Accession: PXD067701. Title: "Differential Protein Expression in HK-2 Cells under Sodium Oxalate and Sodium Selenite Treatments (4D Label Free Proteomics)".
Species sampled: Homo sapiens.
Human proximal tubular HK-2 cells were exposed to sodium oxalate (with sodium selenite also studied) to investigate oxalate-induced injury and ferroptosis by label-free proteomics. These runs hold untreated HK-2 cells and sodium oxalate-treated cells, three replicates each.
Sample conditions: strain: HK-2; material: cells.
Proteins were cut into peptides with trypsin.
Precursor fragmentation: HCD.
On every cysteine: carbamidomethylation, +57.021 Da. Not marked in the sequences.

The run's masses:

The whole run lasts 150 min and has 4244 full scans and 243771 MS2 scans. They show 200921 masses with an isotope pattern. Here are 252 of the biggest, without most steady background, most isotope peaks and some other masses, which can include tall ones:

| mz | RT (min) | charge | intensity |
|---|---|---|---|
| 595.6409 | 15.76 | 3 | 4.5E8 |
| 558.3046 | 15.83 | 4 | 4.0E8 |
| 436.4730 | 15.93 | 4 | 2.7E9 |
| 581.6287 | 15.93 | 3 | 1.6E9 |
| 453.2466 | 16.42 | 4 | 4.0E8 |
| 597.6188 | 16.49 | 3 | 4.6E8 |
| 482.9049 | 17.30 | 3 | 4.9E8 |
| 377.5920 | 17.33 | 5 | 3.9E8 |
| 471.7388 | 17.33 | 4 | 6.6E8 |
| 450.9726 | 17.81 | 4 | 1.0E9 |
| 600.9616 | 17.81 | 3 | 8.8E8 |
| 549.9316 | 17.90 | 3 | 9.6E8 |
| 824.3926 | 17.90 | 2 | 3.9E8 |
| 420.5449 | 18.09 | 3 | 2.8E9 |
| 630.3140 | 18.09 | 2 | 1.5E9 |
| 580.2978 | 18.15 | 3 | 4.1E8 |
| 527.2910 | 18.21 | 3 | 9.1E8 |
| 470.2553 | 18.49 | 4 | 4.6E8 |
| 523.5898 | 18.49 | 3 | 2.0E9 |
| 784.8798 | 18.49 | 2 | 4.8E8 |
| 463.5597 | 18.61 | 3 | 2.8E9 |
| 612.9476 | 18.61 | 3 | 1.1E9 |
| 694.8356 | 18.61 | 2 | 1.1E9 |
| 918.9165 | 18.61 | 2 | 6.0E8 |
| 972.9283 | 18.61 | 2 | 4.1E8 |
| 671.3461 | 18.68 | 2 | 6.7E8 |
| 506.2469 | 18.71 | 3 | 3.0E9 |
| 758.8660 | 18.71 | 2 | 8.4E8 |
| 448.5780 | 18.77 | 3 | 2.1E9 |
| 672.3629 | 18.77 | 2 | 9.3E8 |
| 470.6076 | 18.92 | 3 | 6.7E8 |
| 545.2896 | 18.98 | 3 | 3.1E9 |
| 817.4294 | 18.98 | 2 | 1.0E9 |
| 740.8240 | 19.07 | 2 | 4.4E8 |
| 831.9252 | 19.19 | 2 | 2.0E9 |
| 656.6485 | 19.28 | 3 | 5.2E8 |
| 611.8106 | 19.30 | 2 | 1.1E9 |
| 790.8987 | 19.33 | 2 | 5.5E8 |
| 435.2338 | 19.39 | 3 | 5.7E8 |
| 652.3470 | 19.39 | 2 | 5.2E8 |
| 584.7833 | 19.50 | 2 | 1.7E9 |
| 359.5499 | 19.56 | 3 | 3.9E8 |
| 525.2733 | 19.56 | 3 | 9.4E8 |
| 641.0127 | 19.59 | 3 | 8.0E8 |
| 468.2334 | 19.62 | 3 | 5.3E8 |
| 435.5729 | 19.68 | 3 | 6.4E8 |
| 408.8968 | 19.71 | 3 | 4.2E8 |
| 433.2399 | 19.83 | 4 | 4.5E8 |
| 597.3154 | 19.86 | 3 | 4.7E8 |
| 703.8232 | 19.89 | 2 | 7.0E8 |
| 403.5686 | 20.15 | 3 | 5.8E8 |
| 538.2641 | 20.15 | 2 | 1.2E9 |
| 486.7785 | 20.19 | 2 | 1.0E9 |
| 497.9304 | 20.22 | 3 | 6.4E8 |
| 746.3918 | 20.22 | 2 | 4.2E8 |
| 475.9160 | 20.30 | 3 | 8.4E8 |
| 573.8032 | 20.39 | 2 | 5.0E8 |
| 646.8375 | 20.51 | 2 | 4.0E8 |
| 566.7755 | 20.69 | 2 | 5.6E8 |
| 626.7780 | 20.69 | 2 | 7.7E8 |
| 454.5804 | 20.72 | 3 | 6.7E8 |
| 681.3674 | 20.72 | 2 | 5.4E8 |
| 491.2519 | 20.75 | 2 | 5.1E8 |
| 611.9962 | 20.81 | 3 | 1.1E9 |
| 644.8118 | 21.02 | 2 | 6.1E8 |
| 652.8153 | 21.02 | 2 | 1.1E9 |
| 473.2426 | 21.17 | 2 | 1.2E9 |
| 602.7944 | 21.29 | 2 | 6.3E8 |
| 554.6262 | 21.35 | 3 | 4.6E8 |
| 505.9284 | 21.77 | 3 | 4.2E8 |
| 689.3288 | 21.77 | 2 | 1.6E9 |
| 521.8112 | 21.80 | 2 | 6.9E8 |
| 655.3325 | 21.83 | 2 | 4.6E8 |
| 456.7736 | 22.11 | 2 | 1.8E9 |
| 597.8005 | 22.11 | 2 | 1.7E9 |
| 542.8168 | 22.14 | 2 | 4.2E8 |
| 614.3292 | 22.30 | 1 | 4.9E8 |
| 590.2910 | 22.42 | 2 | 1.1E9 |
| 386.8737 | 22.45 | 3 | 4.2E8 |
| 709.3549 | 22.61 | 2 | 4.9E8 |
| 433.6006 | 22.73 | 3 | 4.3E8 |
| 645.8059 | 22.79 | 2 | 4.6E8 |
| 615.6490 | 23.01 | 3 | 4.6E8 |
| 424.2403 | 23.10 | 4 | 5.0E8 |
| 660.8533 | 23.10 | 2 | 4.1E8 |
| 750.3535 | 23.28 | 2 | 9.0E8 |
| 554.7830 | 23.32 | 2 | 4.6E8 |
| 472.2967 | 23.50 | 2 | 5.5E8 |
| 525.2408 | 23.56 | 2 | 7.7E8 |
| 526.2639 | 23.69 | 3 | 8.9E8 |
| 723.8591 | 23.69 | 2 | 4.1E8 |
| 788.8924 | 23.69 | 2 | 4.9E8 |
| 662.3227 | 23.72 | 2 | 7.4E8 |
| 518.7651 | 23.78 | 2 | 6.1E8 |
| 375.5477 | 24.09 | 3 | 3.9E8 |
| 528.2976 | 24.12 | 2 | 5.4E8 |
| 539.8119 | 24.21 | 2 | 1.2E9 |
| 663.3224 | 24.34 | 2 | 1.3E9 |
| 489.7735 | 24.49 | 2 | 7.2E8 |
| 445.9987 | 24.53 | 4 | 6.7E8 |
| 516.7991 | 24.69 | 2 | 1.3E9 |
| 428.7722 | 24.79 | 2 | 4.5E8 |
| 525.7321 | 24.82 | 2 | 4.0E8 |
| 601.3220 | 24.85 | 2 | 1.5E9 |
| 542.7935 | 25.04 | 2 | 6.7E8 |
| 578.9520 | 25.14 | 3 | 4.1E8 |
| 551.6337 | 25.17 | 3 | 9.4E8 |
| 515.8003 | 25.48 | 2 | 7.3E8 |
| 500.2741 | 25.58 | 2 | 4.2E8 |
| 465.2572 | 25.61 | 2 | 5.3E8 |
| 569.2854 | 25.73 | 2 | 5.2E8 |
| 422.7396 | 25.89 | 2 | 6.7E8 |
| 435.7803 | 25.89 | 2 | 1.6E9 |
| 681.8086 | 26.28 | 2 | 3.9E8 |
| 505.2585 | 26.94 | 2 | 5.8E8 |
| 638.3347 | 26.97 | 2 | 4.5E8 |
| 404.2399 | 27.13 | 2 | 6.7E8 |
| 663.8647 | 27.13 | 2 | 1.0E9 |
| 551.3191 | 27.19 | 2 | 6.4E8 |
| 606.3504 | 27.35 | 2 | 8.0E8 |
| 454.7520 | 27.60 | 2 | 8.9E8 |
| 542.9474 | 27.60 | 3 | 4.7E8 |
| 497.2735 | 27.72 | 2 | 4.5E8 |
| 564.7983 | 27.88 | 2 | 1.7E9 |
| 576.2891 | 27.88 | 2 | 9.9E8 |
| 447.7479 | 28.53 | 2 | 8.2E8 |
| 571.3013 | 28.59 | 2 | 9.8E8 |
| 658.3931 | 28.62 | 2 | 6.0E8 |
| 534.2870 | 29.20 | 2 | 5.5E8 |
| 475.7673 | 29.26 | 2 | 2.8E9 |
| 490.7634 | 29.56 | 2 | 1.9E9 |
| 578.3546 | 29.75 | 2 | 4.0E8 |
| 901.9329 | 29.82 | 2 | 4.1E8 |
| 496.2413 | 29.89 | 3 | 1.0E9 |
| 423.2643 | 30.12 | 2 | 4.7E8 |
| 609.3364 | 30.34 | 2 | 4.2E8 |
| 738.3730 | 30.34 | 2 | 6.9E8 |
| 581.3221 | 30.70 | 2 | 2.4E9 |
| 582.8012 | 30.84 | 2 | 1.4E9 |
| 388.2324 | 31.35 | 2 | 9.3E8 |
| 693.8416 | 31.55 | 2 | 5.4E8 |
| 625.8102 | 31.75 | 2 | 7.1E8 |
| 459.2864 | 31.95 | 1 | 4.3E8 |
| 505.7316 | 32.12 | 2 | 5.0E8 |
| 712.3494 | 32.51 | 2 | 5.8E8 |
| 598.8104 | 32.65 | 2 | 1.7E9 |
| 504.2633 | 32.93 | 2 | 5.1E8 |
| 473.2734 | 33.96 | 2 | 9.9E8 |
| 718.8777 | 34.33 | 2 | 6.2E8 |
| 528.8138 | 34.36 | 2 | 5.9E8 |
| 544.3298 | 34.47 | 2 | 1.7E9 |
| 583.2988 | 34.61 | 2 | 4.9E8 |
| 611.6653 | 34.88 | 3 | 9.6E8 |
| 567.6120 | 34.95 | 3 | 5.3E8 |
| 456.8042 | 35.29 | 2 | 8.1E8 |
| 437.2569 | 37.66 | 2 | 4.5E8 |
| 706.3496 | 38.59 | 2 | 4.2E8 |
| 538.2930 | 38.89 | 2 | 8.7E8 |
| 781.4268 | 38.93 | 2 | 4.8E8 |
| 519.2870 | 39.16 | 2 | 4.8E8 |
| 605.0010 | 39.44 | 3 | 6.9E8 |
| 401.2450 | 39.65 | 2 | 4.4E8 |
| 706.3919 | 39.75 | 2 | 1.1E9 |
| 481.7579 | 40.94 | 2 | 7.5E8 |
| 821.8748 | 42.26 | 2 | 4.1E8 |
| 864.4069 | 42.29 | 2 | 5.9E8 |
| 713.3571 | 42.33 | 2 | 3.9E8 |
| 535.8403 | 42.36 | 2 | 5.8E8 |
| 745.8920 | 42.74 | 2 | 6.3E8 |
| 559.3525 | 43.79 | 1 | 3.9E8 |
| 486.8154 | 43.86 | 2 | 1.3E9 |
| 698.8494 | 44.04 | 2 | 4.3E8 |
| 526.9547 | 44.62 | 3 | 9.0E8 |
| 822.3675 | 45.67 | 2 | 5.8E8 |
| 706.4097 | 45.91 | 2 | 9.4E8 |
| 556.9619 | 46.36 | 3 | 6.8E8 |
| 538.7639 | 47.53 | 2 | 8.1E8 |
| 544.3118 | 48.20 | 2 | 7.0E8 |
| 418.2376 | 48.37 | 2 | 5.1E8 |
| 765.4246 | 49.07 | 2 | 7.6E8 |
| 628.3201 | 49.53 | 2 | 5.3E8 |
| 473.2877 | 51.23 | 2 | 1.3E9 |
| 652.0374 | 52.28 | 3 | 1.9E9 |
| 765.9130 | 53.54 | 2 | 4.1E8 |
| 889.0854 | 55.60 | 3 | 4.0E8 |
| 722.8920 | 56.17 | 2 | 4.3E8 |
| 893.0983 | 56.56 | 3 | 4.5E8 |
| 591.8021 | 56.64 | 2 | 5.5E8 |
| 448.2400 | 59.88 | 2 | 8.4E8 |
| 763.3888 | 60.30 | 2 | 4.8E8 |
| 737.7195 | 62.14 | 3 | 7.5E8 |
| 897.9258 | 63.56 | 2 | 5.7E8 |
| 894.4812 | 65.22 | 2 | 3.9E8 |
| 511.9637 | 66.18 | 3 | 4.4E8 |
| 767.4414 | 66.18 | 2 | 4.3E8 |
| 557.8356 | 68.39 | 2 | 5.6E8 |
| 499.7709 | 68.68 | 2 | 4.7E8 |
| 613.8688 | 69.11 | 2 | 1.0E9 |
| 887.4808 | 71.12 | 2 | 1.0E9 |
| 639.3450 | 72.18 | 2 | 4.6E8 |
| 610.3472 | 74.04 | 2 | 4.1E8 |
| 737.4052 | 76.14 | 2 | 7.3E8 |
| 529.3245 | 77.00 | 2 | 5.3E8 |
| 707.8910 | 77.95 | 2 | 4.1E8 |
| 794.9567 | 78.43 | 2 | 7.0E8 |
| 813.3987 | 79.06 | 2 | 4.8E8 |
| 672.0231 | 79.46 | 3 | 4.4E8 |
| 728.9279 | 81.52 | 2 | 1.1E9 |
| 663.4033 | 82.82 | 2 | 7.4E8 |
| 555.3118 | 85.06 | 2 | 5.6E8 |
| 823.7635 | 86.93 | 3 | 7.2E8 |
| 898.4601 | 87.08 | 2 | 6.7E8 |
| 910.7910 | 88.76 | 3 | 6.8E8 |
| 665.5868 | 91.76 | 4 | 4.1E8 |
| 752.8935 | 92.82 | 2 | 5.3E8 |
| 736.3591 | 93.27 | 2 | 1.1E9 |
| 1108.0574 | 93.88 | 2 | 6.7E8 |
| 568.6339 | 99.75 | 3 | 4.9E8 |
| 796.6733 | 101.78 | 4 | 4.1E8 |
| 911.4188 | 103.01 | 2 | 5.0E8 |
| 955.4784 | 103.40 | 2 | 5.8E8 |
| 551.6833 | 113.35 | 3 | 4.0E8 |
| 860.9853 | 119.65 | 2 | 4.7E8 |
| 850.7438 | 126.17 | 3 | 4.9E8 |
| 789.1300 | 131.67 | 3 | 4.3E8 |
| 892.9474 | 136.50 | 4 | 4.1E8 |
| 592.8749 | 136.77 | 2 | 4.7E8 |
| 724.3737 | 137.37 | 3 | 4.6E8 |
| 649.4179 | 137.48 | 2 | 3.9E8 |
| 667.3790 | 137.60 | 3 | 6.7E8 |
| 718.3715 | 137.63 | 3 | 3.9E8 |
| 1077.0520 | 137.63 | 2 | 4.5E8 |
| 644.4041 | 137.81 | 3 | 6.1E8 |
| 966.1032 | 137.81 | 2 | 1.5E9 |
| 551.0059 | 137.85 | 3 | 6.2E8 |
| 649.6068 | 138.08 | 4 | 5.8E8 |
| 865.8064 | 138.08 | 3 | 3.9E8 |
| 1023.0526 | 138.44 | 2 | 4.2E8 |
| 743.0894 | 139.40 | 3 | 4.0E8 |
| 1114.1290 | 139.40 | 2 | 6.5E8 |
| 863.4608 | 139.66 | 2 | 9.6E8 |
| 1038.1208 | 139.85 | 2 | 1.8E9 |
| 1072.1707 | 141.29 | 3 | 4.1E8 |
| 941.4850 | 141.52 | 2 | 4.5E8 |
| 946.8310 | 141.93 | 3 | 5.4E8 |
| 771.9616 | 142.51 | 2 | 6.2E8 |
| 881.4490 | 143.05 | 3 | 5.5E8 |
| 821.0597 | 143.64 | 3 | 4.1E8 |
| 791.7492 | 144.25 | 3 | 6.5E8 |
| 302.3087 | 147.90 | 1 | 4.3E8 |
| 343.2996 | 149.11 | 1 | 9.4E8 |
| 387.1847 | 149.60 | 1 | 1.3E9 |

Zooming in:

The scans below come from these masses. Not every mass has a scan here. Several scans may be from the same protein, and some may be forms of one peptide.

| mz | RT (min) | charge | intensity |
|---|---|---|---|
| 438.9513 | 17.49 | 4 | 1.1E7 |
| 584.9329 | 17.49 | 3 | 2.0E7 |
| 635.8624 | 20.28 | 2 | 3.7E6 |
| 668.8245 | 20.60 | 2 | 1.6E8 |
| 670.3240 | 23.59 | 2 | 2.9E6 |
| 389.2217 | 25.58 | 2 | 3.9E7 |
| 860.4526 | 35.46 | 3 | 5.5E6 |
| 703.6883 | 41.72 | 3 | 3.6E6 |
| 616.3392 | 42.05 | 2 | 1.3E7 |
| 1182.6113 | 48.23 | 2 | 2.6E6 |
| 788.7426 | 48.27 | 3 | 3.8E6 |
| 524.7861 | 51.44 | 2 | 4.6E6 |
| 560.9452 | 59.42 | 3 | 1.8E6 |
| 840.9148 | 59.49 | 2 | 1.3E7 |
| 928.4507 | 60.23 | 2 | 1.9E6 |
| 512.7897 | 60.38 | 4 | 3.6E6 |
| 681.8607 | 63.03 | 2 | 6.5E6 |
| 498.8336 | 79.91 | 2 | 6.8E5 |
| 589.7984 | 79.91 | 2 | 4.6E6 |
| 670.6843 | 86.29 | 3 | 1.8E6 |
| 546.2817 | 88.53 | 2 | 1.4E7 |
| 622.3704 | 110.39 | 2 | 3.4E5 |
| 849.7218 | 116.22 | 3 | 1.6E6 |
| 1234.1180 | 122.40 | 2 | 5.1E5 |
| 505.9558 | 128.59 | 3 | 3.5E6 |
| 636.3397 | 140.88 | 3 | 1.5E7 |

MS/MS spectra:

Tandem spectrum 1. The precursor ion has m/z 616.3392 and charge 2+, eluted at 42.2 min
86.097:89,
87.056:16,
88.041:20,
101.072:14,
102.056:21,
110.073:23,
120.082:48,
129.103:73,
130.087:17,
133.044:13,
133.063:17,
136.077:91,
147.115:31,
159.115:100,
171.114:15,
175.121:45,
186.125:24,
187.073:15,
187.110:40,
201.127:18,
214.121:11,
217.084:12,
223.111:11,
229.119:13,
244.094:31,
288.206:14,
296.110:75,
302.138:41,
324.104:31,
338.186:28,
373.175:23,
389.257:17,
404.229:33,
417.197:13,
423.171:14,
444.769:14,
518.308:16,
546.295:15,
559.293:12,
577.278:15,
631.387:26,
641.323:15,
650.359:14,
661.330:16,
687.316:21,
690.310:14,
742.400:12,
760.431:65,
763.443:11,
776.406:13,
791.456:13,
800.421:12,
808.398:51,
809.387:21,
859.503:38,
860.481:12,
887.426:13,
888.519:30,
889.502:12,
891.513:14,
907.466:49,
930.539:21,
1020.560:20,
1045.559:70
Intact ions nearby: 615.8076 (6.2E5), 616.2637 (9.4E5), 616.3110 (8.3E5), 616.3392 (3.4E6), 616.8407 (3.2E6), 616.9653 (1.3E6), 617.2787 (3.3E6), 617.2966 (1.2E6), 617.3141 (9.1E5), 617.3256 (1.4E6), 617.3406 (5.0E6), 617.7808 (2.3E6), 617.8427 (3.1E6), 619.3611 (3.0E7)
Interpreted peaks: 175.12 (y1+ +R), 288.21 (y2+ +L), 389.26 (y3+ +T), 631.39 (y5+ +IE), 760.43 (y6+ +E), 859.50 (y7+ +V), 930.54 (y8+ +A), 1045.56 (y9+ +D), 187.11 (b2+ +SV), 302.14 (b3+ +D), 373.18 (b4+ +A), 159.12 (a2+), 86.10 (immonium L/I), 88.04 (immonium D), 102.06 (immonium E)
Match: SVDAVEIETLR
Confidence: 99%
From: General transcription factor II-I (GTF2I, P78347)

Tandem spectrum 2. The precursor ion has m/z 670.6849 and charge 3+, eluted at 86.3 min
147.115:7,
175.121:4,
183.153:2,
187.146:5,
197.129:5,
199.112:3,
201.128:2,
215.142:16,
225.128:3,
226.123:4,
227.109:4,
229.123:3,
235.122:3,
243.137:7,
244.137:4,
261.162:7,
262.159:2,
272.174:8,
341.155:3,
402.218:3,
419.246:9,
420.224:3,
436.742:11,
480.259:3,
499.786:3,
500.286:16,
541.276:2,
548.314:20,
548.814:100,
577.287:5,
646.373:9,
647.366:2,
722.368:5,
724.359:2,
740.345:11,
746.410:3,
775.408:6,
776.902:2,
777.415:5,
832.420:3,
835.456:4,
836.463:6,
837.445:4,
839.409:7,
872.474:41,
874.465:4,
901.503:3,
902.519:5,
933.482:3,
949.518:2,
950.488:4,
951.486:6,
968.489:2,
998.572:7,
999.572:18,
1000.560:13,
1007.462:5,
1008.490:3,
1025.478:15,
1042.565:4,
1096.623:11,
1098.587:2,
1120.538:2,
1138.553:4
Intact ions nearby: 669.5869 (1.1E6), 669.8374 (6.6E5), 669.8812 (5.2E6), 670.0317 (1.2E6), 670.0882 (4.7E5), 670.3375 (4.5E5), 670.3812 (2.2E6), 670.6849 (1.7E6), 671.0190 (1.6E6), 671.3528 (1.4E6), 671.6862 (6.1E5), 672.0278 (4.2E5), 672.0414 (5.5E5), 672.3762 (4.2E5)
Interpreted peaks: 175.12 (y1+ +R), 419.25 (y3+ +PF), 646.37 (y5+ +NI), 775.41 (y6+ +E), 872.47 (y7+ +P), 436.74 (y7++), 1042.57 (y9+ +GL), 235.12 (b2+ +HP), 577.29 (b5+ +NDL), 740.35 (b6+ +Y), 839.41 (b7+ +V), 1025.48 (b9+ +EG), 1138.55 (b10+ +L), 402.22 (y3-NH3+), 1007.46 (b9-H2O+), 1120.54 (b10-H2O+)
Match: HPNDLYVEGLPENIPFR
Confidence: 99%
From: General transcription factor II-I (GTF2I, P78347)

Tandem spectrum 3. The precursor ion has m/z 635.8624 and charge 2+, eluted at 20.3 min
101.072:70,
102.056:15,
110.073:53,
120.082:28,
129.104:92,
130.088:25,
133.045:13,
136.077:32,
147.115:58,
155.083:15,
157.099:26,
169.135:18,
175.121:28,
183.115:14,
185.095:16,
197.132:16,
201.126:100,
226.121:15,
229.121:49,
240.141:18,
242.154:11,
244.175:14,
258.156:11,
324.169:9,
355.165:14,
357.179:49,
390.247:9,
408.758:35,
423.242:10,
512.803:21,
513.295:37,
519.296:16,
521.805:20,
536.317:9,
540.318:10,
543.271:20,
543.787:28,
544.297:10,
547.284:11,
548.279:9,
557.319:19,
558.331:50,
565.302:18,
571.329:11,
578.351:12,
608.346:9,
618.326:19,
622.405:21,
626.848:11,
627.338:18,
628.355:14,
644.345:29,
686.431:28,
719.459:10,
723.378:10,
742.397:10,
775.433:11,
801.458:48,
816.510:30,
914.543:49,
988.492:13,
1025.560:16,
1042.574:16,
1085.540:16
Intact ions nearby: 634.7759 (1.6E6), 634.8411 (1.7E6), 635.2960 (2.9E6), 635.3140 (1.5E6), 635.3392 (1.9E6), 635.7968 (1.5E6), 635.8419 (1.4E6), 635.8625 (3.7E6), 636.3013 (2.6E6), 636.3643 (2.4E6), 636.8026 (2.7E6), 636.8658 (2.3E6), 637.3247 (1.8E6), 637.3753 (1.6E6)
Interpreted peaks: 147.12 (y1+ +K), 558.33 (y6+), 686.43 (y7+ +K), 801.46 (y8+ +D), 914.54 (y9+ +L), 521.81 (y10++ +Q), 578.35 (y11++ +L), 229.12 (b2+ +DL), 357.18 (b3+ +Q), 129.10 (y1-H2O+), 130.09 (y1-NH3+), 540.32 (y6-H2O+), 512.80 (y10-H2O++), 513.30 (y10-NH3++), 201.13 (a2+), 101.07 (immonium Q)
Match: DLQLDKPASGVK
Confidence: 99%
From: General transcription factor II-I (GTF2I, P78347)

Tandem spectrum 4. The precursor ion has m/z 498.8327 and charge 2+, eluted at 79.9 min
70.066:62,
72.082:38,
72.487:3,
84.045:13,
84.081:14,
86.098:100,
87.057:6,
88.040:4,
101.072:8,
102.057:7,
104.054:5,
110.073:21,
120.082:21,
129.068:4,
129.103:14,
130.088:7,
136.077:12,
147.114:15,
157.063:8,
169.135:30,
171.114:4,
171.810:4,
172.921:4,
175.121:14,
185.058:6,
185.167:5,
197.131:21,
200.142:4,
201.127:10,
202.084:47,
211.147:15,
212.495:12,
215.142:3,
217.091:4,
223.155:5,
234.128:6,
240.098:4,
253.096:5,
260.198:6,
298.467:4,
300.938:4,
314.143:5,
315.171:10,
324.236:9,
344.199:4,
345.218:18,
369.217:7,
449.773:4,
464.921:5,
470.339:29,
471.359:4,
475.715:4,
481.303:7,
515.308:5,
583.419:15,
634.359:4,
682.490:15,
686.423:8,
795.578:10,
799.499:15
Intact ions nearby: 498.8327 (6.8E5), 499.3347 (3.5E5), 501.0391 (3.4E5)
Interpreted peaks: 147.11 (y1+ +K), 260.20 (y2+ +I), 470.34 (y4+ +PL), 583.42 (y5+ +I), 682.49 (y6+ +V), 795.58 (y7+ +I), 202.08 (b2+ +SN), 315.17 (b3+ +I), 129.10 (y1-H2O+), 130.09 (y1-NH3+), 185.06 (b2-NH3+), 211.15 (internal IP), 70.07 (immonium P), 72.08 (immonium V), 84.08 (immonium K-NH3), 86.10 (immonium L/I), 87.06 (immonium N)
Match: SNIVIPLIK
Confidence: 99%
From: Proteasome adapter and scaffold protein ECM29 (ECPAS, Q5VYK3)

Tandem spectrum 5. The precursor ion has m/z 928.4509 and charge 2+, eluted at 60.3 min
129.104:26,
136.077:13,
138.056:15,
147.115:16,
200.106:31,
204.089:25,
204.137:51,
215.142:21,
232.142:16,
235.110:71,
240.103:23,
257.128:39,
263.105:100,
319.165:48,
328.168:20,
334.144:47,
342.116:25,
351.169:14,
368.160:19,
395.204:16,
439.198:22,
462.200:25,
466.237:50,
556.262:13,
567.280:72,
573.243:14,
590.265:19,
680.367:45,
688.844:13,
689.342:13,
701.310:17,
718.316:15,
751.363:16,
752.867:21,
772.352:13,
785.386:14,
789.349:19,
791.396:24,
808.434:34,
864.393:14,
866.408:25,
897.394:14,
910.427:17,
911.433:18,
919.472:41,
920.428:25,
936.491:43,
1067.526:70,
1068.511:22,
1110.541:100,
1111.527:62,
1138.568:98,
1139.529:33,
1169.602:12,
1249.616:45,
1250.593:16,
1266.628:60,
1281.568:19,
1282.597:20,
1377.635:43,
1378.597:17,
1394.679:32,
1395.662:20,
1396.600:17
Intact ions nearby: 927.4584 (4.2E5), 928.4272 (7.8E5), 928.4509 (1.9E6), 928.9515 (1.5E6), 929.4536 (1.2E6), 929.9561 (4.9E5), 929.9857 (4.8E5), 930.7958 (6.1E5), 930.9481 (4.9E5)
Interpreted peaks: 147.12 (y1+ +K), 204.14 (y2+ +G), 319.17 (y3+ +D), 466.24 (y4+ +F), 567.28 (y5+ +T), 680.37 (y6+ +L), 808.43 (y7+ +Q), 936.49 (y8+ +Q), 1067.53 (y9+ +M), 1138.57 (y10+ +A), 1266.63 (y11+ +Q), 1394.68 (y12+ +Q), 263.11 (b2+ +DF), 334.14 (b3+ +A), 462.20 (b4+ +Q), 590.27 (b5+ +Q), 718.32 (b6+ +Q), 789.35 (b7+ +A), 129.10 (y1-H2O+), 791.40 (y7-NH3+), 919.47 (y8-NH3+), 1249.62 (y11-NH3+), 1377.64 (y12-NH3+), 688.84 (y12-H2O++), 689.34 (y12-NH3++), 752.87 (y13-H2O++), 573.24 (b5-NH3+), 701.31 (b6-NH3+), 235.11 (a2+), 200.11 (internal AQ), 215.14 (internal LT), 257.13 (internal QQ), 328.17 (internal AQQ)
Match: DFAQQQAMQQLTFDGK
Confidence: 99%
From: pre-mRNA 3' end processing protein WDR33 (WDR33, Q9C0J8)

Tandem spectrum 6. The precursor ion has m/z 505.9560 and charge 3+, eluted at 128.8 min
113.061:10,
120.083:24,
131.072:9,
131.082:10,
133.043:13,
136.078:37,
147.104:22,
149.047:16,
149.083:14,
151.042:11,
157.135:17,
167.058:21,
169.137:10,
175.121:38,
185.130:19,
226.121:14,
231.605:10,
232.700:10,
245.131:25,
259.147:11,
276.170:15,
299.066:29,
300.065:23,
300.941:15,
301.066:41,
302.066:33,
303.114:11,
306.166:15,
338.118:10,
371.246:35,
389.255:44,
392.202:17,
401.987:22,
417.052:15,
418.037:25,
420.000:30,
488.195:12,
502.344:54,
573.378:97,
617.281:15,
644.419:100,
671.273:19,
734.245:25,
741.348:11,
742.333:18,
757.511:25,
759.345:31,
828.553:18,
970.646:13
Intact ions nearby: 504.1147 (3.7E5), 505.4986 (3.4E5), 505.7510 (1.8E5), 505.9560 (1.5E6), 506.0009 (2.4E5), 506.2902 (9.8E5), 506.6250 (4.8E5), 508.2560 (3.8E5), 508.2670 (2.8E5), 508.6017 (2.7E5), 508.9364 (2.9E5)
Interpreted peaks: 175.12 (y1+ +R), 276.17 (y2+ +T), 389.26 (y3+ +L), 502.34 (y4+ +I), 573.38 (y5+ +A), 644.42 (y6+ +A), 757.51 (y7+ +L), 828.55 (y8+ +A), 617.28 (b6+), 759.35 (b8+ +AA), 259.15 (y2-NH3+), 371.25 (y3-H2O+), 741.35 (b8-H2O+), 742.33 (b8-NH3+), 131.08 (a2+), 245.13 (a3+), 157.14 (internal AL-CO), 185.13 (internal AL), 303.11 (internal CAA), 133.04 (immonium C(cam))
Match: SANLCAAALAAILTR
Confidence: 99%
From: Hexokinase HKDC1 (HKDC1, Q2TB90)

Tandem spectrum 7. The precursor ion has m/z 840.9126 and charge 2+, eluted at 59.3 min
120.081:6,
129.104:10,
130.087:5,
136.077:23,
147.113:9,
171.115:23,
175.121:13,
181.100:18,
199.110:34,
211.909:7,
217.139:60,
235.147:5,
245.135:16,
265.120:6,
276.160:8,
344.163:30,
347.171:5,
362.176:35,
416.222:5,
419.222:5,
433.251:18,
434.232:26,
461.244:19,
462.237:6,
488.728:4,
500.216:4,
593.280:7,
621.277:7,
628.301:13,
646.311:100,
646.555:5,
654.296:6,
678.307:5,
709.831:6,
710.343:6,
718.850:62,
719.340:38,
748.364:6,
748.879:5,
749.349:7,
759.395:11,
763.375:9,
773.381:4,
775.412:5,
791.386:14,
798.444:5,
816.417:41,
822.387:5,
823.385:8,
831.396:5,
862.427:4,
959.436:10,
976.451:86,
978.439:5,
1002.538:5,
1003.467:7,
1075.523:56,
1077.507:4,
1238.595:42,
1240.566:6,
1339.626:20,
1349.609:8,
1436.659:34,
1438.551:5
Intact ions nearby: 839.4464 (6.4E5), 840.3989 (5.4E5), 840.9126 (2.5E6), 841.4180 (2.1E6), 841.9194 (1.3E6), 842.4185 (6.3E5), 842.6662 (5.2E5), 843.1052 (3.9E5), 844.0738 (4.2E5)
Interpreted peaks: 147.11 (y1+ +K), 276.16 (y2+ +E), 434.23 (y4+ +GT), 646.31 (y6+ +PD), 759.40 (y7+ +L), 816.42 (y8+ +G), 976.45 (y9+ +C), 488.73 (y9++), 1075.52 (y10+ +V), 1238.60 (y11+ +Y), 1339.63 (y12+ +T), 1436.66 (y13+ +P), 718.85 (y13++), 245.14 (b2+ +ML), 129.10 (y1-H2O+), 130.09 (y1-NH3+), 416.22 (y4-H2O+), 628.30 (y6-H2O+), 959.44 (y9-NH3+), 709.83 (y13-H2O++), 710.34 (y13-NH3++), 217.14 (a2+), 171.12 (internal GL), 181.10 (internal PT-H2O), 199.11 (internal PT), 265.12 (internal TY), 344.16 (internal PTY-H2O), 362.18 (internal PTY), 461.24 (internal PTYV), 621.28 (internal PTYVC), 136.08 (immonium Y)
Match: MLPTYVCGLPDGTEK
Confidence: 99%
From: Hexokinase HKDC1 (HKDC1, Q2TB90)

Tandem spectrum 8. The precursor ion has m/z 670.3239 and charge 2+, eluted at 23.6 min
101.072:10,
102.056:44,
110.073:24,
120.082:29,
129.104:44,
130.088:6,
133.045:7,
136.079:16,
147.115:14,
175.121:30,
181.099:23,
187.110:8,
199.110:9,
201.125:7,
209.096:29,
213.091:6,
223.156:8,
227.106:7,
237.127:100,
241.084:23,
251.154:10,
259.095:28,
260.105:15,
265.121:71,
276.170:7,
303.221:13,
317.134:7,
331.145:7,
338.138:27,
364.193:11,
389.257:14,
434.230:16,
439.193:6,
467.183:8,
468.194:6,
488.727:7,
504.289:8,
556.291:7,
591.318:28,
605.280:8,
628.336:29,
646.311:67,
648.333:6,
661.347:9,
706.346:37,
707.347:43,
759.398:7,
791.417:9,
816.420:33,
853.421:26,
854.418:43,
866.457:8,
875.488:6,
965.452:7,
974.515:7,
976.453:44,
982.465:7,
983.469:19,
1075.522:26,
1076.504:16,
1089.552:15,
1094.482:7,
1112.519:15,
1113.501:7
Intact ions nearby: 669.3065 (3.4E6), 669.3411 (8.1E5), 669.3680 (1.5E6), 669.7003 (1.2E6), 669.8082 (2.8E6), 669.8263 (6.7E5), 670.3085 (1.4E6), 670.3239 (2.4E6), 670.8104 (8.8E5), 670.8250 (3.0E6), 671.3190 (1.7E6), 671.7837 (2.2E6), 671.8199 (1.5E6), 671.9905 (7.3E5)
Relative to scan 7, the neutral mass is about 341.18 Da lighter. Shared peaks include that scan's y1+, y4+, y6+, y7+, y8+, y9+, y9++ and y10+.
Interpreted peaks: 147.12 (y1+ +K), 434.23 (y4+ +GTE), 646.31 (y6+ +PD), 759.40 (y7+ +L), 816.42 (y8+ +G), 976.45 (y9+ +C), 488.73 (y9++), 1075.52 (y10+ +V), 265.12 (b2+ +TY), 364.19 (b3+ +V), 129.10 (y1-H2O+), 130.09 (y1-NH3+), 237.13 (a2+), 317.13 (internal VCG), 331.15 (internal CGL), 102.06 (immonium E), 133.05 (immonium C(cam)), 136.08 (immonium Y)
Match: TYVCGLPDGTEK
Confidence: 99%
From: Hexokinase HKDC1 (HKDC1, Q2TB90)

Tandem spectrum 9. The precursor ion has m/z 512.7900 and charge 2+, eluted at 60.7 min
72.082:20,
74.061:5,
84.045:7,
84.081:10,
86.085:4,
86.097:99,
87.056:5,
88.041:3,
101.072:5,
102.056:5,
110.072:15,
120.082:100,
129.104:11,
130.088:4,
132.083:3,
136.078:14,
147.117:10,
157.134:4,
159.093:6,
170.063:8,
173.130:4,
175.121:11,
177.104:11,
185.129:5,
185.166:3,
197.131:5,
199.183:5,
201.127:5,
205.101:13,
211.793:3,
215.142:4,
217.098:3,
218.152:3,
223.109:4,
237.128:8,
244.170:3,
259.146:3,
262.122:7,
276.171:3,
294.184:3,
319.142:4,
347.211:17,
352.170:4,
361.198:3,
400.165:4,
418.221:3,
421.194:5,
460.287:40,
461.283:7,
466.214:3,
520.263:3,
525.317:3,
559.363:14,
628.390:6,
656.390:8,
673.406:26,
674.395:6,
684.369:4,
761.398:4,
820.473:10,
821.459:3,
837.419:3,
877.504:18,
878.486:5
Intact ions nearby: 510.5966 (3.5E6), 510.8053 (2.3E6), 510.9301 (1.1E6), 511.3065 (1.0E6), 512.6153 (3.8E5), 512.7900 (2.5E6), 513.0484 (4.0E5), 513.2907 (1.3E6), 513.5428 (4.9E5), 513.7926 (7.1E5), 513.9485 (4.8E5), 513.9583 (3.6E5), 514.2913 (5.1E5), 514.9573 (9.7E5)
Interpreted peaks: 175.12 (y1+ +R), 276.17 (y2+ +T), 347.21 (y3+ +A), 559.36 (y5+ +VI), 673.41 (y6+ +N), 820.47 (y7+ +F), 877.50 (y8+ +G), 205.10 (b2+ +FG), 352.17 (b3+ +F), 466.21 (b4+ +N), 259.15 (y2-NH3+), 177.10 (a2+), 157.13 (internal IA-CO), 185.13 (internal IA), 262.12 (internal FN), 319.14 (internal GFN), 72.08 (immonium V), 74.06 (immonium T), 86.10 (immonium L/I), 87.06 (immonium N), 120.08 (immonium F)
Match: FGFNVIATR
Confidence: 99%
From: Proteasome adapter and scaffold protein ECM29 (ECPAS, Q5VYK3)

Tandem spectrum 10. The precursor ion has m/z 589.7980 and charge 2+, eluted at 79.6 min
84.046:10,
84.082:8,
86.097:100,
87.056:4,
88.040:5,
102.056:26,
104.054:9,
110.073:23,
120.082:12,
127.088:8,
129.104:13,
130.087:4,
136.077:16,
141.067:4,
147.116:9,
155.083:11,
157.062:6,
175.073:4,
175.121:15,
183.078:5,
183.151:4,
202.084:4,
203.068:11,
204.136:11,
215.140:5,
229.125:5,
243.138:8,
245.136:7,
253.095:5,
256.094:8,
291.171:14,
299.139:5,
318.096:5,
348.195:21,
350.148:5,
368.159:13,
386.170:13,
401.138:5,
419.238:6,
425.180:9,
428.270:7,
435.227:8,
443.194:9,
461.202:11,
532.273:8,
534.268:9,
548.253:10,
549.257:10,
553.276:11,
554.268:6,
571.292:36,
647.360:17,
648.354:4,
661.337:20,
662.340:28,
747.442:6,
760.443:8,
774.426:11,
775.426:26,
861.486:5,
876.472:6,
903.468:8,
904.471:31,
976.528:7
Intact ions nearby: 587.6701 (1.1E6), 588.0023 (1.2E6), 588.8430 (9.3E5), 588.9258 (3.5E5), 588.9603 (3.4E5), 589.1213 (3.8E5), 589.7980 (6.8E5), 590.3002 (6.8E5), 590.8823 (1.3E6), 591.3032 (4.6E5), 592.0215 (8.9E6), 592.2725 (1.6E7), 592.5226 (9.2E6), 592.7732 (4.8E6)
Interpreted peaks: 175.12 (y1+ +R), 419.24 (y3+ +IM), 534.27 (y4+ +D), 647.36 (y5+ +L), 760.44 (y6+ +L), 861.49 (y7+ +T), 976.53 (y8+ +D), 203.07 (b2+ +SD), 318.10 (b3+ +D), 401.14 (b4-H2O+), 175.07 (a2+), 86.10 (immonium L/I), 88.04 (immonium D), 104.05 (immonium M)
Match: SDDTLLDIMR
Confidence: 95%
From: Hexokinase HKDC1 (HKDC1, Q2TB90)

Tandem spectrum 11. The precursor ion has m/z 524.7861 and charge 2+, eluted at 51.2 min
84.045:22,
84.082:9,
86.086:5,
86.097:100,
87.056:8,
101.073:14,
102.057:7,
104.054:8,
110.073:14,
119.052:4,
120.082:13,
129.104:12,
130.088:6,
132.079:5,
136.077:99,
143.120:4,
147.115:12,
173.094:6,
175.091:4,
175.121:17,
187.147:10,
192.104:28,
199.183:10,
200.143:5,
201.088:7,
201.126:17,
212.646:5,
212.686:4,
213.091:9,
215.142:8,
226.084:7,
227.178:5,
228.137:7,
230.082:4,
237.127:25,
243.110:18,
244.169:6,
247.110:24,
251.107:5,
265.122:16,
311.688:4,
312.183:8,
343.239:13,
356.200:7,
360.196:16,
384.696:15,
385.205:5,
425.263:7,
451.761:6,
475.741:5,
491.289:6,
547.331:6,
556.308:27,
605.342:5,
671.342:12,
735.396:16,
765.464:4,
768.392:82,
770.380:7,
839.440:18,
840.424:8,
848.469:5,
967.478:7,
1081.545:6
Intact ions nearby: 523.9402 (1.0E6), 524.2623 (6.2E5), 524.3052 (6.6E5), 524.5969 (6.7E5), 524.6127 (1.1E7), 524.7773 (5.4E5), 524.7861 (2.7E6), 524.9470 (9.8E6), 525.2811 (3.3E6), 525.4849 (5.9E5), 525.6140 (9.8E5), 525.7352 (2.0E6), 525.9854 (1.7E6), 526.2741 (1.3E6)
Interpreted peaks: 147.12 (y1+ +K), 343.24 (y3+ +PV), 547.33 (y5+ +GF), 735.40 (y7+ +GM), 201.09 (b2+ +EA), 129.10 (y1-H2O+), 130.09 (y1-NH3+), 102.06 (a1+), 173.09 (a2+), 84.05 (immonium E-H2O), 84.08 (immonium K-NH3), 86.10 (immonium L/I), 104.05 (immonium M), 120.08 (immonium F)
Match: EAIGMGFPVK
Confidence: 75%
Not ruled out: none of these (prob. 25%)
From: General transcription factor II-I (GTF2I, P78347), if the peptide is right

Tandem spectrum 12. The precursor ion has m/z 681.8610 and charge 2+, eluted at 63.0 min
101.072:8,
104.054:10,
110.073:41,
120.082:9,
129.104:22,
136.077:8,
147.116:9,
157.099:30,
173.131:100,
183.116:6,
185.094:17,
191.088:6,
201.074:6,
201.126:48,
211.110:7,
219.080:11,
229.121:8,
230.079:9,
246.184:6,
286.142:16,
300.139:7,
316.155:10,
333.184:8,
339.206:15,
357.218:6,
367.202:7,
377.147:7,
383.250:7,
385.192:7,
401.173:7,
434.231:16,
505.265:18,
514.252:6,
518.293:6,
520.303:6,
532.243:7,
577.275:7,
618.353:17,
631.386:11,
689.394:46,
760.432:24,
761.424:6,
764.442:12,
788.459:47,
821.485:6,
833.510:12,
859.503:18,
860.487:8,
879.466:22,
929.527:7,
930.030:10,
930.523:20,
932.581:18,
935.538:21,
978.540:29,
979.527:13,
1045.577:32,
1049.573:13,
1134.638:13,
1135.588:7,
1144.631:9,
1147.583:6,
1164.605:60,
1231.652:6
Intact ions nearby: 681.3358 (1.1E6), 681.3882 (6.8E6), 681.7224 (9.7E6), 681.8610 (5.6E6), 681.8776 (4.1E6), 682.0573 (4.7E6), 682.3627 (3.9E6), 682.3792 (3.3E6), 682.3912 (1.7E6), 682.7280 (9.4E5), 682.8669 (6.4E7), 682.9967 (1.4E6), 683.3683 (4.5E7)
Relative to scan 1, this peptide measures about 131.04 Da heavier. Shared peaks include that scan's y5+, y6+, y7+ and y8+.
Interpreted peaks: 518.29 (y4+), 631.39 (y5+ +I), 760.43 (y6+ +E), 859.50 (y7+ +V), 930.52 (y8+ +A), 1144.63 (y10+ +VD), 1231.65 (y11+ +S), 219.08 (b2+ +MS), 300.14 (b3-H2O+), 191.09 (a2+), 104.05 (immonium M)
Match: MSVDAVEIETLR
Confidence: 90%
From: General transcription factor II-I (GTF2I, P78347)

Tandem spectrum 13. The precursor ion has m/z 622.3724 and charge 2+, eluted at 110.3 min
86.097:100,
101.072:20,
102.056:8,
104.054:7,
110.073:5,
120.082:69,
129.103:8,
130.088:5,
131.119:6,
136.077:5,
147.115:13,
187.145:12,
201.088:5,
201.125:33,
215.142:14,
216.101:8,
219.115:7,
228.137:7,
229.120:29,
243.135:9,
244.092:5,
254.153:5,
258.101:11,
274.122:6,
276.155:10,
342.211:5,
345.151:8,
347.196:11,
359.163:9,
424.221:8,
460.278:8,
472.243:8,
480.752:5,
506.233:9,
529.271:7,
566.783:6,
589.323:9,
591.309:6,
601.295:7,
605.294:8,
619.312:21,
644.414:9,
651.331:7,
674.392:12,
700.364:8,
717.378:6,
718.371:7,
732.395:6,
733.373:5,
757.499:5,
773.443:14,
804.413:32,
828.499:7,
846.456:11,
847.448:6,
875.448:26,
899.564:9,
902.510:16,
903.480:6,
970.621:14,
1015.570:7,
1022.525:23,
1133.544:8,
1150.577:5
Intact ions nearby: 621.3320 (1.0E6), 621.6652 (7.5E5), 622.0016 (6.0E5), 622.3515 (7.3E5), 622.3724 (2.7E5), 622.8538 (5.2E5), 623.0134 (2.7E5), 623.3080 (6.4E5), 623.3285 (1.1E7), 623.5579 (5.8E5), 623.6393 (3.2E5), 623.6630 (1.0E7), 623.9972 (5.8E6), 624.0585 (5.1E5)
Interpreted peaks: 644.41 (y6+), 757.50 (y7+ +L), 899.56 (y9+ +AA), 970.62 (y10+ +A), 274.12 (b2+ +LC), 86.10 (immonium L/I)
Match: LCAAALAAILTR
Confidence: 55%
Not ruled out: none of these (prob. 45%)
From: Hexokinase HKDC1 (HKDC1, Q2TB90), if the peptide is right

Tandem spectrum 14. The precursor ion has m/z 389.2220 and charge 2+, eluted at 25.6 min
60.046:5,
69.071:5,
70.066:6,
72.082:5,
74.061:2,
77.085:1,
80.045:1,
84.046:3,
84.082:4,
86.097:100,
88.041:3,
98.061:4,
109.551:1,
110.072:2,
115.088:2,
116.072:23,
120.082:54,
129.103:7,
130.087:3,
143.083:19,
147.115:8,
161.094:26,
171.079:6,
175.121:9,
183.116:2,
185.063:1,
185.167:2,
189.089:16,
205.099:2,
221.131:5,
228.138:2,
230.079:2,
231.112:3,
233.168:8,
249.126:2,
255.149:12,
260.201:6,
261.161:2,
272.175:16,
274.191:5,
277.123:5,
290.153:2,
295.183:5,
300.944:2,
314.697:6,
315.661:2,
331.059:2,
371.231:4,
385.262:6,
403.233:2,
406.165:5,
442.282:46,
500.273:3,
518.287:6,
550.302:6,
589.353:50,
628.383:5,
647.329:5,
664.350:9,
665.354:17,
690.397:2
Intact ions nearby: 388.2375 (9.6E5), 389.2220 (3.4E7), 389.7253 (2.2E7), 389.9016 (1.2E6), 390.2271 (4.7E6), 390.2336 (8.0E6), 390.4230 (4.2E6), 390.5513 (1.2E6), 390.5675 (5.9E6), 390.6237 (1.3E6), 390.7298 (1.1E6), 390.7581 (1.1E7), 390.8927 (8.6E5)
Interpreted peaks: 175.12 (y1+ +R), 272.18 (y2+ +P), 385.26 (y3+ +I), 442.28 (y4+ +G), 589.35 (y5+ +F), 295.18 (y5++), 690.40 (y6+ +T), 189.09 (b2+ +ST), 255.15 (y2-NH3+), 171.08 (b2-H2O+), 60.05 (a1+), 161.09 (a2+), 205.10 (internal FG), 221.13 (internal TF-CO), 249.13 (internal TF), 70.07 (immonium P), 74.06 (immonium T), 86.10 (immonium L/I), 120.08 (immonium F)
Match: STFGIPR
Confidence: 99%
From: General transcription factor II-I (GTF2I, P78347)

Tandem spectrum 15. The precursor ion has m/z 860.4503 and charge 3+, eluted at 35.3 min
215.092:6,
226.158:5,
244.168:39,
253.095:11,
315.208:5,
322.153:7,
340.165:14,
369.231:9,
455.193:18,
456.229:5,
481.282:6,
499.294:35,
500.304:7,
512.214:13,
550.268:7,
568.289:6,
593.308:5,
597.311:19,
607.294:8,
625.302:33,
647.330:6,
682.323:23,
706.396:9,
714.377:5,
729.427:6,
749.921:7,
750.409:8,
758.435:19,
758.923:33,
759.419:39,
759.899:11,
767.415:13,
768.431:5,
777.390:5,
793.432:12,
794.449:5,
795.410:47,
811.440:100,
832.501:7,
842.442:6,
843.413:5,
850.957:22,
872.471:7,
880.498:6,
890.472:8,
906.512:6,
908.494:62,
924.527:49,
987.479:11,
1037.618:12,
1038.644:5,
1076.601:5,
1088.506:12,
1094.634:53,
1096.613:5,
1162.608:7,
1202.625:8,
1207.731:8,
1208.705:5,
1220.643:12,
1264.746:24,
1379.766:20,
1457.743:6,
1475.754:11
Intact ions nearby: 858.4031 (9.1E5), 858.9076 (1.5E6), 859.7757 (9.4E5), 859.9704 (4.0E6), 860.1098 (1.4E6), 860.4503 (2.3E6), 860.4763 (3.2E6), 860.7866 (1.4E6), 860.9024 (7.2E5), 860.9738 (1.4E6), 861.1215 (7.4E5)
Interpreted peaks: 872.47 (y8+), 315.21 (b3+ +SKV), 647.33 (y12-H2O++)
Match: SKVPEIEVTVEGPNNNNPQTSAVR
Confidence: 45%
Not ruled out: PSPVAAM[+15.9949]STGTFVVSQPLNYRGGAR (prob. 10%); none of these (prob. 45%)
Different peptides fit this precursor.
From: General transcription factor II-I (GTF2I, P78347), if the peptide is right

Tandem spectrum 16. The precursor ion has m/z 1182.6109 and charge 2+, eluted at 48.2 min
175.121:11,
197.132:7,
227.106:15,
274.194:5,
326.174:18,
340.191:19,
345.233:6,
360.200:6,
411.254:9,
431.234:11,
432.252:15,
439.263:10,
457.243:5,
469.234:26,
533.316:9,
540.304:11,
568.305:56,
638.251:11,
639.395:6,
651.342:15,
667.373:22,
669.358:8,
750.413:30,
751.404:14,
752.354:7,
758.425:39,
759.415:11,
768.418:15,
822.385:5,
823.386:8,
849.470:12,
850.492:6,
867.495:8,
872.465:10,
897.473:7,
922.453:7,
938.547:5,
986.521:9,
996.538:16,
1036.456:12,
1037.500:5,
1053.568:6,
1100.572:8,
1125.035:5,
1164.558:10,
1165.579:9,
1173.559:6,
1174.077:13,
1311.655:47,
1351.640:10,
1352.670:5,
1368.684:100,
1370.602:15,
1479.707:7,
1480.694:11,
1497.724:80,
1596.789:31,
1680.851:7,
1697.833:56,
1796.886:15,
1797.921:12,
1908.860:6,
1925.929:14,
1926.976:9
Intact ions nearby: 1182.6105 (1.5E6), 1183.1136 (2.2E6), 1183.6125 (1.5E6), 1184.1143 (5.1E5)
Interpreted peaks: 175.12 (y1+ +R), 274.19 (y2+ +V), 345.23 (y3+ +A), 432.25 (y4+ +S), 533.32 (y5+ +T), 758.43 (y7+ +PQ), 872.47 (y8+ +N), 986.52 (y9+ +N), 1100.57 (y10+ +N), 1311.66 (y12+ +PN), 1368.68 (y13+ +G), 1497.72 (y14+ +E), 1596.79 (y15+ +V), 1697.83 (y16+ +T), 1796.89 (y17+ +V), 1925.93 (y18+ +E), 197.13 (b2+ +VP), 326.17 (b3+ +E), 439.26 (b4+ +I), 568.31 (b5+ +E), 667.37 (b6+ +V), 768.42 (b7+ +T), 867.50 (b8+ +V), 996.54 (b9+ +E), 1053.57 (b10+ +G), 1351.64 (y13-NH3+), 1479.71 (y14-H2O+), 1480.69 (y14-NH3+), 750.41 (b7-H2O+), 849.47 (b8-H2O+), 1174.08 (prec-NH3++), 227.11 (internal PE), 340.19 (internal PEI), 469.23 (internal PEIE)
Match: VPEIEVTVEGPNNNNPQTSAVR
Confidence: 99%
From: General transcription factor II-I (GTF2I, P78347)

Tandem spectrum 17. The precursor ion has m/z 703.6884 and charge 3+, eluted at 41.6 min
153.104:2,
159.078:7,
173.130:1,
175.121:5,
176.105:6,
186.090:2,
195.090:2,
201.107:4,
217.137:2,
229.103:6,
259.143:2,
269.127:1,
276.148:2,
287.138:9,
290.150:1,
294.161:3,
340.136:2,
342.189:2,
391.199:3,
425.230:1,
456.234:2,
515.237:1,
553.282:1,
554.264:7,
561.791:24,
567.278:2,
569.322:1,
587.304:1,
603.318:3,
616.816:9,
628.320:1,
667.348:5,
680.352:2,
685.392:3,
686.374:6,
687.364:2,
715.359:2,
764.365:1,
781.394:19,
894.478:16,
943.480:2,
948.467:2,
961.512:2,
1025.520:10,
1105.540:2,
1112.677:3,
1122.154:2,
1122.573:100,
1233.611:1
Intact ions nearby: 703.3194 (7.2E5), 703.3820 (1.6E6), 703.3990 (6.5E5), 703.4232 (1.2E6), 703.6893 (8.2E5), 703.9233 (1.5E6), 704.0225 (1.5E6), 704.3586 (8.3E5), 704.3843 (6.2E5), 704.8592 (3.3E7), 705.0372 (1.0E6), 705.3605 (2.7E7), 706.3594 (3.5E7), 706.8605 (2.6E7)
Compared with scan 5, the neutral mass is about 253.16 Da heavier. The peaks in common include scan 5's y5+ and y6+. Moved by the same mass: that scan's b3+ to 587.30 (b5+ here), b4+ to 715.36 (b6+ here).
Interpreted peaks: 567.28 (y5+), 680.35 (y6+ +L), 587.30 (b5+), 715.36 (b6+ +Q)
Match: RPDFAQQQAMQQLTFDGK
Confidence: 60%
Not ruled out: none of these (prob. 40%)
From: pre-mRNA 3' end processing protein WDR33 (WDR33, Q9C0J8), if the peptide is right

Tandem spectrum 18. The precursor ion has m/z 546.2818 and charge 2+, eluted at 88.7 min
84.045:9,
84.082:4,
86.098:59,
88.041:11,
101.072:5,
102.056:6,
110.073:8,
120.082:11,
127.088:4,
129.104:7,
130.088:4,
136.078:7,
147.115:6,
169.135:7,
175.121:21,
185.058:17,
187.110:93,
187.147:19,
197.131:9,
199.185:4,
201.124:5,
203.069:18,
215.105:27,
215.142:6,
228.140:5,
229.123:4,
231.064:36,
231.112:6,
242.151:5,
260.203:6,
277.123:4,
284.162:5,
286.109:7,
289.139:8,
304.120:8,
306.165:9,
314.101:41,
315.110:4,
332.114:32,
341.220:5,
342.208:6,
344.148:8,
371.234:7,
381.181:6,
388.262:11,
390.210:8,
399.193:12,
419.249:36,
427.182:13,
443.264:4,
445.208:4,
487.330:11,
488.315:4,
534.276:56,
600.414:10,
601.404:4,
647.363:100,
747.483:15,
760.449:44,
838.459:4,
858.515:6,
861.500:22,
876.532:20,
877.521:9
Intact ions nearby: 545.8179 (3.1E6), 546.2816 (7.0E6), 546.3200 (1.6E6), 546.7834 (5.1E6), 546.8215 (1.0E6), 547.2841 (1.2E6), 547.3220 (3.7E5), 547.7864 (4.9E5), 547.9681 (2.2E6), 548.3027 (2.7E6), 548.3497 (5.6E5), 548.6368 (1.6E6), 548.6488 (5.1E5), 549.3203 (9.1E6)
Compared with scan 10, this peptide measures about 87.03 Da lighter. The peaks in common include that scan's y1+, y3+, y4+, y5+, y6+ and y7+. Shifted by that mass: scan 10's b3+ to 231.06 (b2+ here).
Interpreted peaks: 175.12 (y1+ +R), 306.17 (y2+ +M), 419.25 (y3+ +I), 534.28 (y4+ +D), 647.36 (y5+ +L), 760.45 (y6+ +L), 861.50 (y7+ +T), 231.06 (b2+ +DD), 332.11 (b3+ +T), 289.14 (y2-NH3+), 314.10 (b3-H2O+), 427.18 (b4-H2O+), 88.04 (a1+), 203.07 (a2+), 304.12 (a3+), 187.15 (internal TL-CO), 197.13 (internal TL-H2O), 201.12 (internal LD-CO), 215.14 (internal TL), 229.12 (internal LD), 342.21 (internal LLD), 86.10 (immonium L/I)
Match: DDTLLDIMR
Confidence: 99%
From: Hexokinase HKDC1 (HKDC1, Q2TB90)

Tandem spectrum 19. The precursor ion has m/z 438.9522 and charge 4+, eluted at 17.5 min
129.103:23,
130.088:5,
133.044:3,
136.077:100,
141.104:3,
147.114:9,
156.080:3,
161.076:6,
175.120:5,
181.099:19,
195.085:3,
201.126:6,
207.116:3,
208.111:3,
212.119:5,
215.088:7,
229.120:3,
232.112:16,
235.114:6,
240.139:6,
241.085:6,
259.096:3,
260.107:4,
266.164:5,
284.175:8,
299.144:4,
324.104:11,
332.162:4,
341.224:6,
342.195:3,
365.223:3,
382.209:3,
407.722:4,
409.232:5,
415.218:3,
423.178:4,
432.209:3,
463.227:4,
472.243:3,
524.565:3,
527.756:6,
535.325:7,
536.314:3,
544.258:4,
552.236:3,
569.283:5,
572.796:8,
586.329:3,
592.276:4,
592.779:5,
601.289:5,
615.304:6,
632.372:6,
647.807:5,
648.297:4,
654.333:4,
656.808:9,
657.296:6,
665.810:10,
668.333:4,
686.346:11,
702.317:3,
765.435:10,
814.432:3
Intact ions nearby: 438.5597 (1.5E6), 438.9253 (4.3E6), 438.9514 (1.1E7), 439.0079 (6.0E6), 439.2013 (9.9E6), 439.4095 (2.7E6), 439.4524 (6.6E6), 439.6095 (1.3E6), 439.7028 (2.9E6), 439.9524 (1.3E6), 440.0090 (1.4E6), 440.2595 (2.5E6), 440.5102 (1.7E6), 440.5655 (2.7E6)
Interpreted peaks: 147.11 (y1+ +K), 284.18 (y2+ +H), 415.22 (y3+ +M), 208.11 (y3++), 544.26 (y4+ +E), 615.30 (y5+ +A), 686.35 (y6+ +A), 814.43 (y7+ +K), 407.72 (y7++), 472.24 (y8++ +E), 601.29 (y10++ +EE), 665.81 (y11++ +E), 324.10 (b2+ +YC), 423.18 (b3+ +V), 129.10 (y1-H2O+), 130.09 (y1-NH3+), 266.16 (y2-H2O+), 299.14 (y5-H2O++), 668.33 (y6-H2O+), 527.76 (y9-H2O++), 592.28 (y10-H2O++), 592.78 (y10-NH3++), 656.81 (y11-H2O++), 657.30 (y11-NH3++), 201.13 (internal VE-CO), 229.12 (internal VE), 232.11 (internal CV-CO), 241.09 (internal EE-H2O), 259.10 (internal EE), 260.11 (internal CV), 133.04 (immonium C(cam)), 136.08 (immonium Y)
Match: YCVEEEEKAAEMHK
Confidence: 99%
From: General transcription factor II-I (GTF2I, P78347)

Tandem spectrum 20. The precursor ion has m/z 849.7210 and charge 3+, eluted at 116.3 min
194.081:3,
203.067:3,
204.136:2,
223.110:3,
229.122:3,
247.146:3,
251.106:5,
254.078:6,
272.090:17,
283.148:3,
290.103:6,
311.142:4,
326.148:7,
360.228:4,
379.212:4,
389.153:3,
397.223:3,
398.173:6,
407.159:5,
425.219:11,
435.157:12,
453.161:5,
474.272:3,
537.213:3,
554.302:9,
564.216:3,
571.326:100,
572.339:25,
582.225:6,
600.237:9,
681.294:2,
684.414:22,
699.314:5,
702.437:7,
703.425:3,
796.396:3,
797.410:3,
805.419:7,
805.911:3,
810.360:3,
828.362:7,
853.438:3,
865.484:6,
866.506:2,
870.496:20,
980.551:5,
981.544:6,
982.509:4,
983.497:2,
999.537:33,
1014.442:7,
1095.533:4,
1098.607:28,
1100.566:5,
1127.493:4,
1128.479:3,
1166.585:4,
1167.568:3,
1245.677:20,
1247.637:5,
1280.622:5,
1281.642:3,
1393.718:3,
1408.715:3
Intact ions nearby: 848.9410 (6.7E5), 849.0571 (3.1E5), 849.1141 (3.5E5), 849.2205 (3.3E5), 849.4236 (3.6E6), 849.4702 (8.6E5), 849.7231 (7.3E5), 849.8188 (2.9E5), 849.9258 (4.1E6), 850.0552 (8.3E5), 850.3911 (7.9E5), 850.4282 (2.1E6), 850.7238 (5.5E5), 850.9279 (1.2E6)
Interpreted peaks: -
Match: unidentified

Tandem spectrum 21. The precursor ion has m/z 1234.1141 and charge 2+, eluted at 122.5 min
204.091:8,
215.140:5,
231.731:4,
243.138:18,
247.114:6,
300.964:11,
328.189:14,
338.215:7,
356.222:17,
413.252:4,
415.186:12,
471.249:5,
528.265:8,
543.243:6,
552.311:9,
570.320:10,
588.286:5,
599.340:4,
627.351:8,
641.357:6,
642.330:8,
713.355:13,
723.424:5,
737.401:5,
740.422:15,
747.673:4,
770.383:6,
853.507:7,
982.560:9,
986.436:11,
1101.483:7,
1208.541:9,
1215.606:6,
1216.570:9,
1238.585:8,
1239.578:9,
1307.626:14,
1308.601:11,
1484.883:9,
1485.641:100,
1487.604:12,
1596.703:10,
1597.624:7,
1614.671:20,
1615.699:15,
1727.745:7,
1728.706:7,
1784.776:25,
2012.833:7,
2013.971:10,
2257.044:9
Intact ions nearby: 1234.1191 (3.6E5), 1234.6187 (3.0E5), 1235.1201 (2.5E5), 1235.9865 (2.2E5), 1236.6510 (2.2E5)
Interpreted peaks: 543.24 (y4+), 986.44 (y8+), 1101.48 (y9+ +D), 1485.64 (y13+), 1614.67 (y14+ +E), 1727.75 (y15+ +L), 1784.78 (y16+ +G), 243.14 (b2+ +EI), 356.22 (b3+ +L), 570.32 (b5+ +VD), 740.42 (b7+ +LG), 853.51 (b8+ +L), 982.56 (b9+ +E), 1596.70 (y14-H2O+), 552.31 (b5-H2O+), 215.14 (a2+), 328.19 (internal LVD)
Match: EILVDLGLEPSEADCIAVQHVC
Confidence: 90%
From: Hexokinase HKDC1 (HKDC1, Q2TB90)

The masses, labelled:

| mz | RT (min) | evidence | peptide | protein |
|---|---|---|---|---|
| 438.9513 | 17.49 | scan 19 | YCVEEEEKAAEMHK | GTF2I |
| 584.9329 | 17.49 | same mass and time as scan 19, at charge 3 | YCVEEEEKAAEMHK | GTF2I |
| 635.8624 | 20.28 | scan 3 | DLQLDKPASGVK | GTF2I |
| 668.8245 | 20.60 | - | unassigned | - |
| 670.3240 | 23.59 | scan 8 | TYVCGLPDGTEK | HKDC1 |
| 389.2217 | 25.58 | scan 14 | STFGIPR | GTF2I |
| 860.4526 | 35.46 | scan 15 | SKVPEIEVTVEGPNNNNPQTSAVR (only a guess) | GTF2I, if the peptide is right |
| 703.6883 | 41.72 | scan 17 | RPDFAQQQAMQQLTFDGK (uncertain) | WDR33, if the peptide is right |
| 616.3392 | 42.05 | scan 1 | SVDAVEIETLR | GTF2I |
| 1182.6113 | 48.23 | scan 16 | VPEIEVTVEGPNNNNPQTSAVR | GTF2I |
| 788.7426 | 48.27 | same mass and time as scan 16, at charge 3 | VPEIEVTVEGPNNNNPQTSAVR | GTF2I |
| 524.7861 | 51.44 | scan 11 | EAIGMGFPVK (uncertain) | GTF2I, if the peptide is right |
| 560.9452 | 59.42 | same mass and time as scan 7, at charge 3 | MLPTYVCGLPDGTEK | HKDC1 |
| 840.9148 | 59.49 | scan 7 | MLPTYVCGLPDGTEK | HKDC1 |
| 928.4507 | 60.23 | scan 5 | DFAQQQAMQQLTFDGK | WDR33 |
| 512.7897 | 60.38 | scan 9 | FGFNVIATR | ECPAS |
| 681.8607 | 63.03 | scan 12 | MSVDAVEIETLR | GTF2I |
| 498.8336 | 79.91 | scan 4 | SNIVIPLIK | ECPAS |
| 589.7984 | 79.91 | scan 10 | SDDTLLDIMR | HKDC1 |
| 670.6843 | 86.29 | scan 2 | HPNDLYVEGLPENIPFR | GTF2I |
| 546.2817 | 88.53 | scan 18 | DDTLLDIMR | HKDC1 |
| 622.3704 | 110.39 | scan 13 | LCAAALAAILTR (uncertain) | HKDC1, if the peptide is right |
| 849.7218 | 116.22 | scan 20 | unassigned | - |
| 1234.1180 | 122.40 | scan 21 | EILVDLGLEPSEADCIAVQHVC | HKDC1 |
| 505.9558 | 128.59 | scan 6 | SANLCAAALAAILTR | HKDC1 |
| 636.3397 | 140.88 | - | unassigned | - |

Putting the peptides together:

- Scans 1, 2, 3, 12, 14, 16 and 19: 7 peptides of General transcription factor II-I (GTF2I, P78347). These scans cover residues 79-92, 102-113, 445-456, 498-514, 681-702 and 784-790 of its 998 residues. Scans 11 and 15 may belong here too.
- Scans 4 and 9: 2 peptides of Proteasome adapter and scaffold protein ECM29 (ECPAS, Q5VYK3). These scans cover residues 1103-1111 and 1655-1663 of its 1845 residues.
- Scans 6, 7, 8, 10, 18 and 21: 6 peptides of Hexokinase HKDC1 (HKDC1, Q2TB90). These scans cover residues 32-41, 354-375, 382-396 and 511-525 of its 917 residues. Scan 13 may belong here too.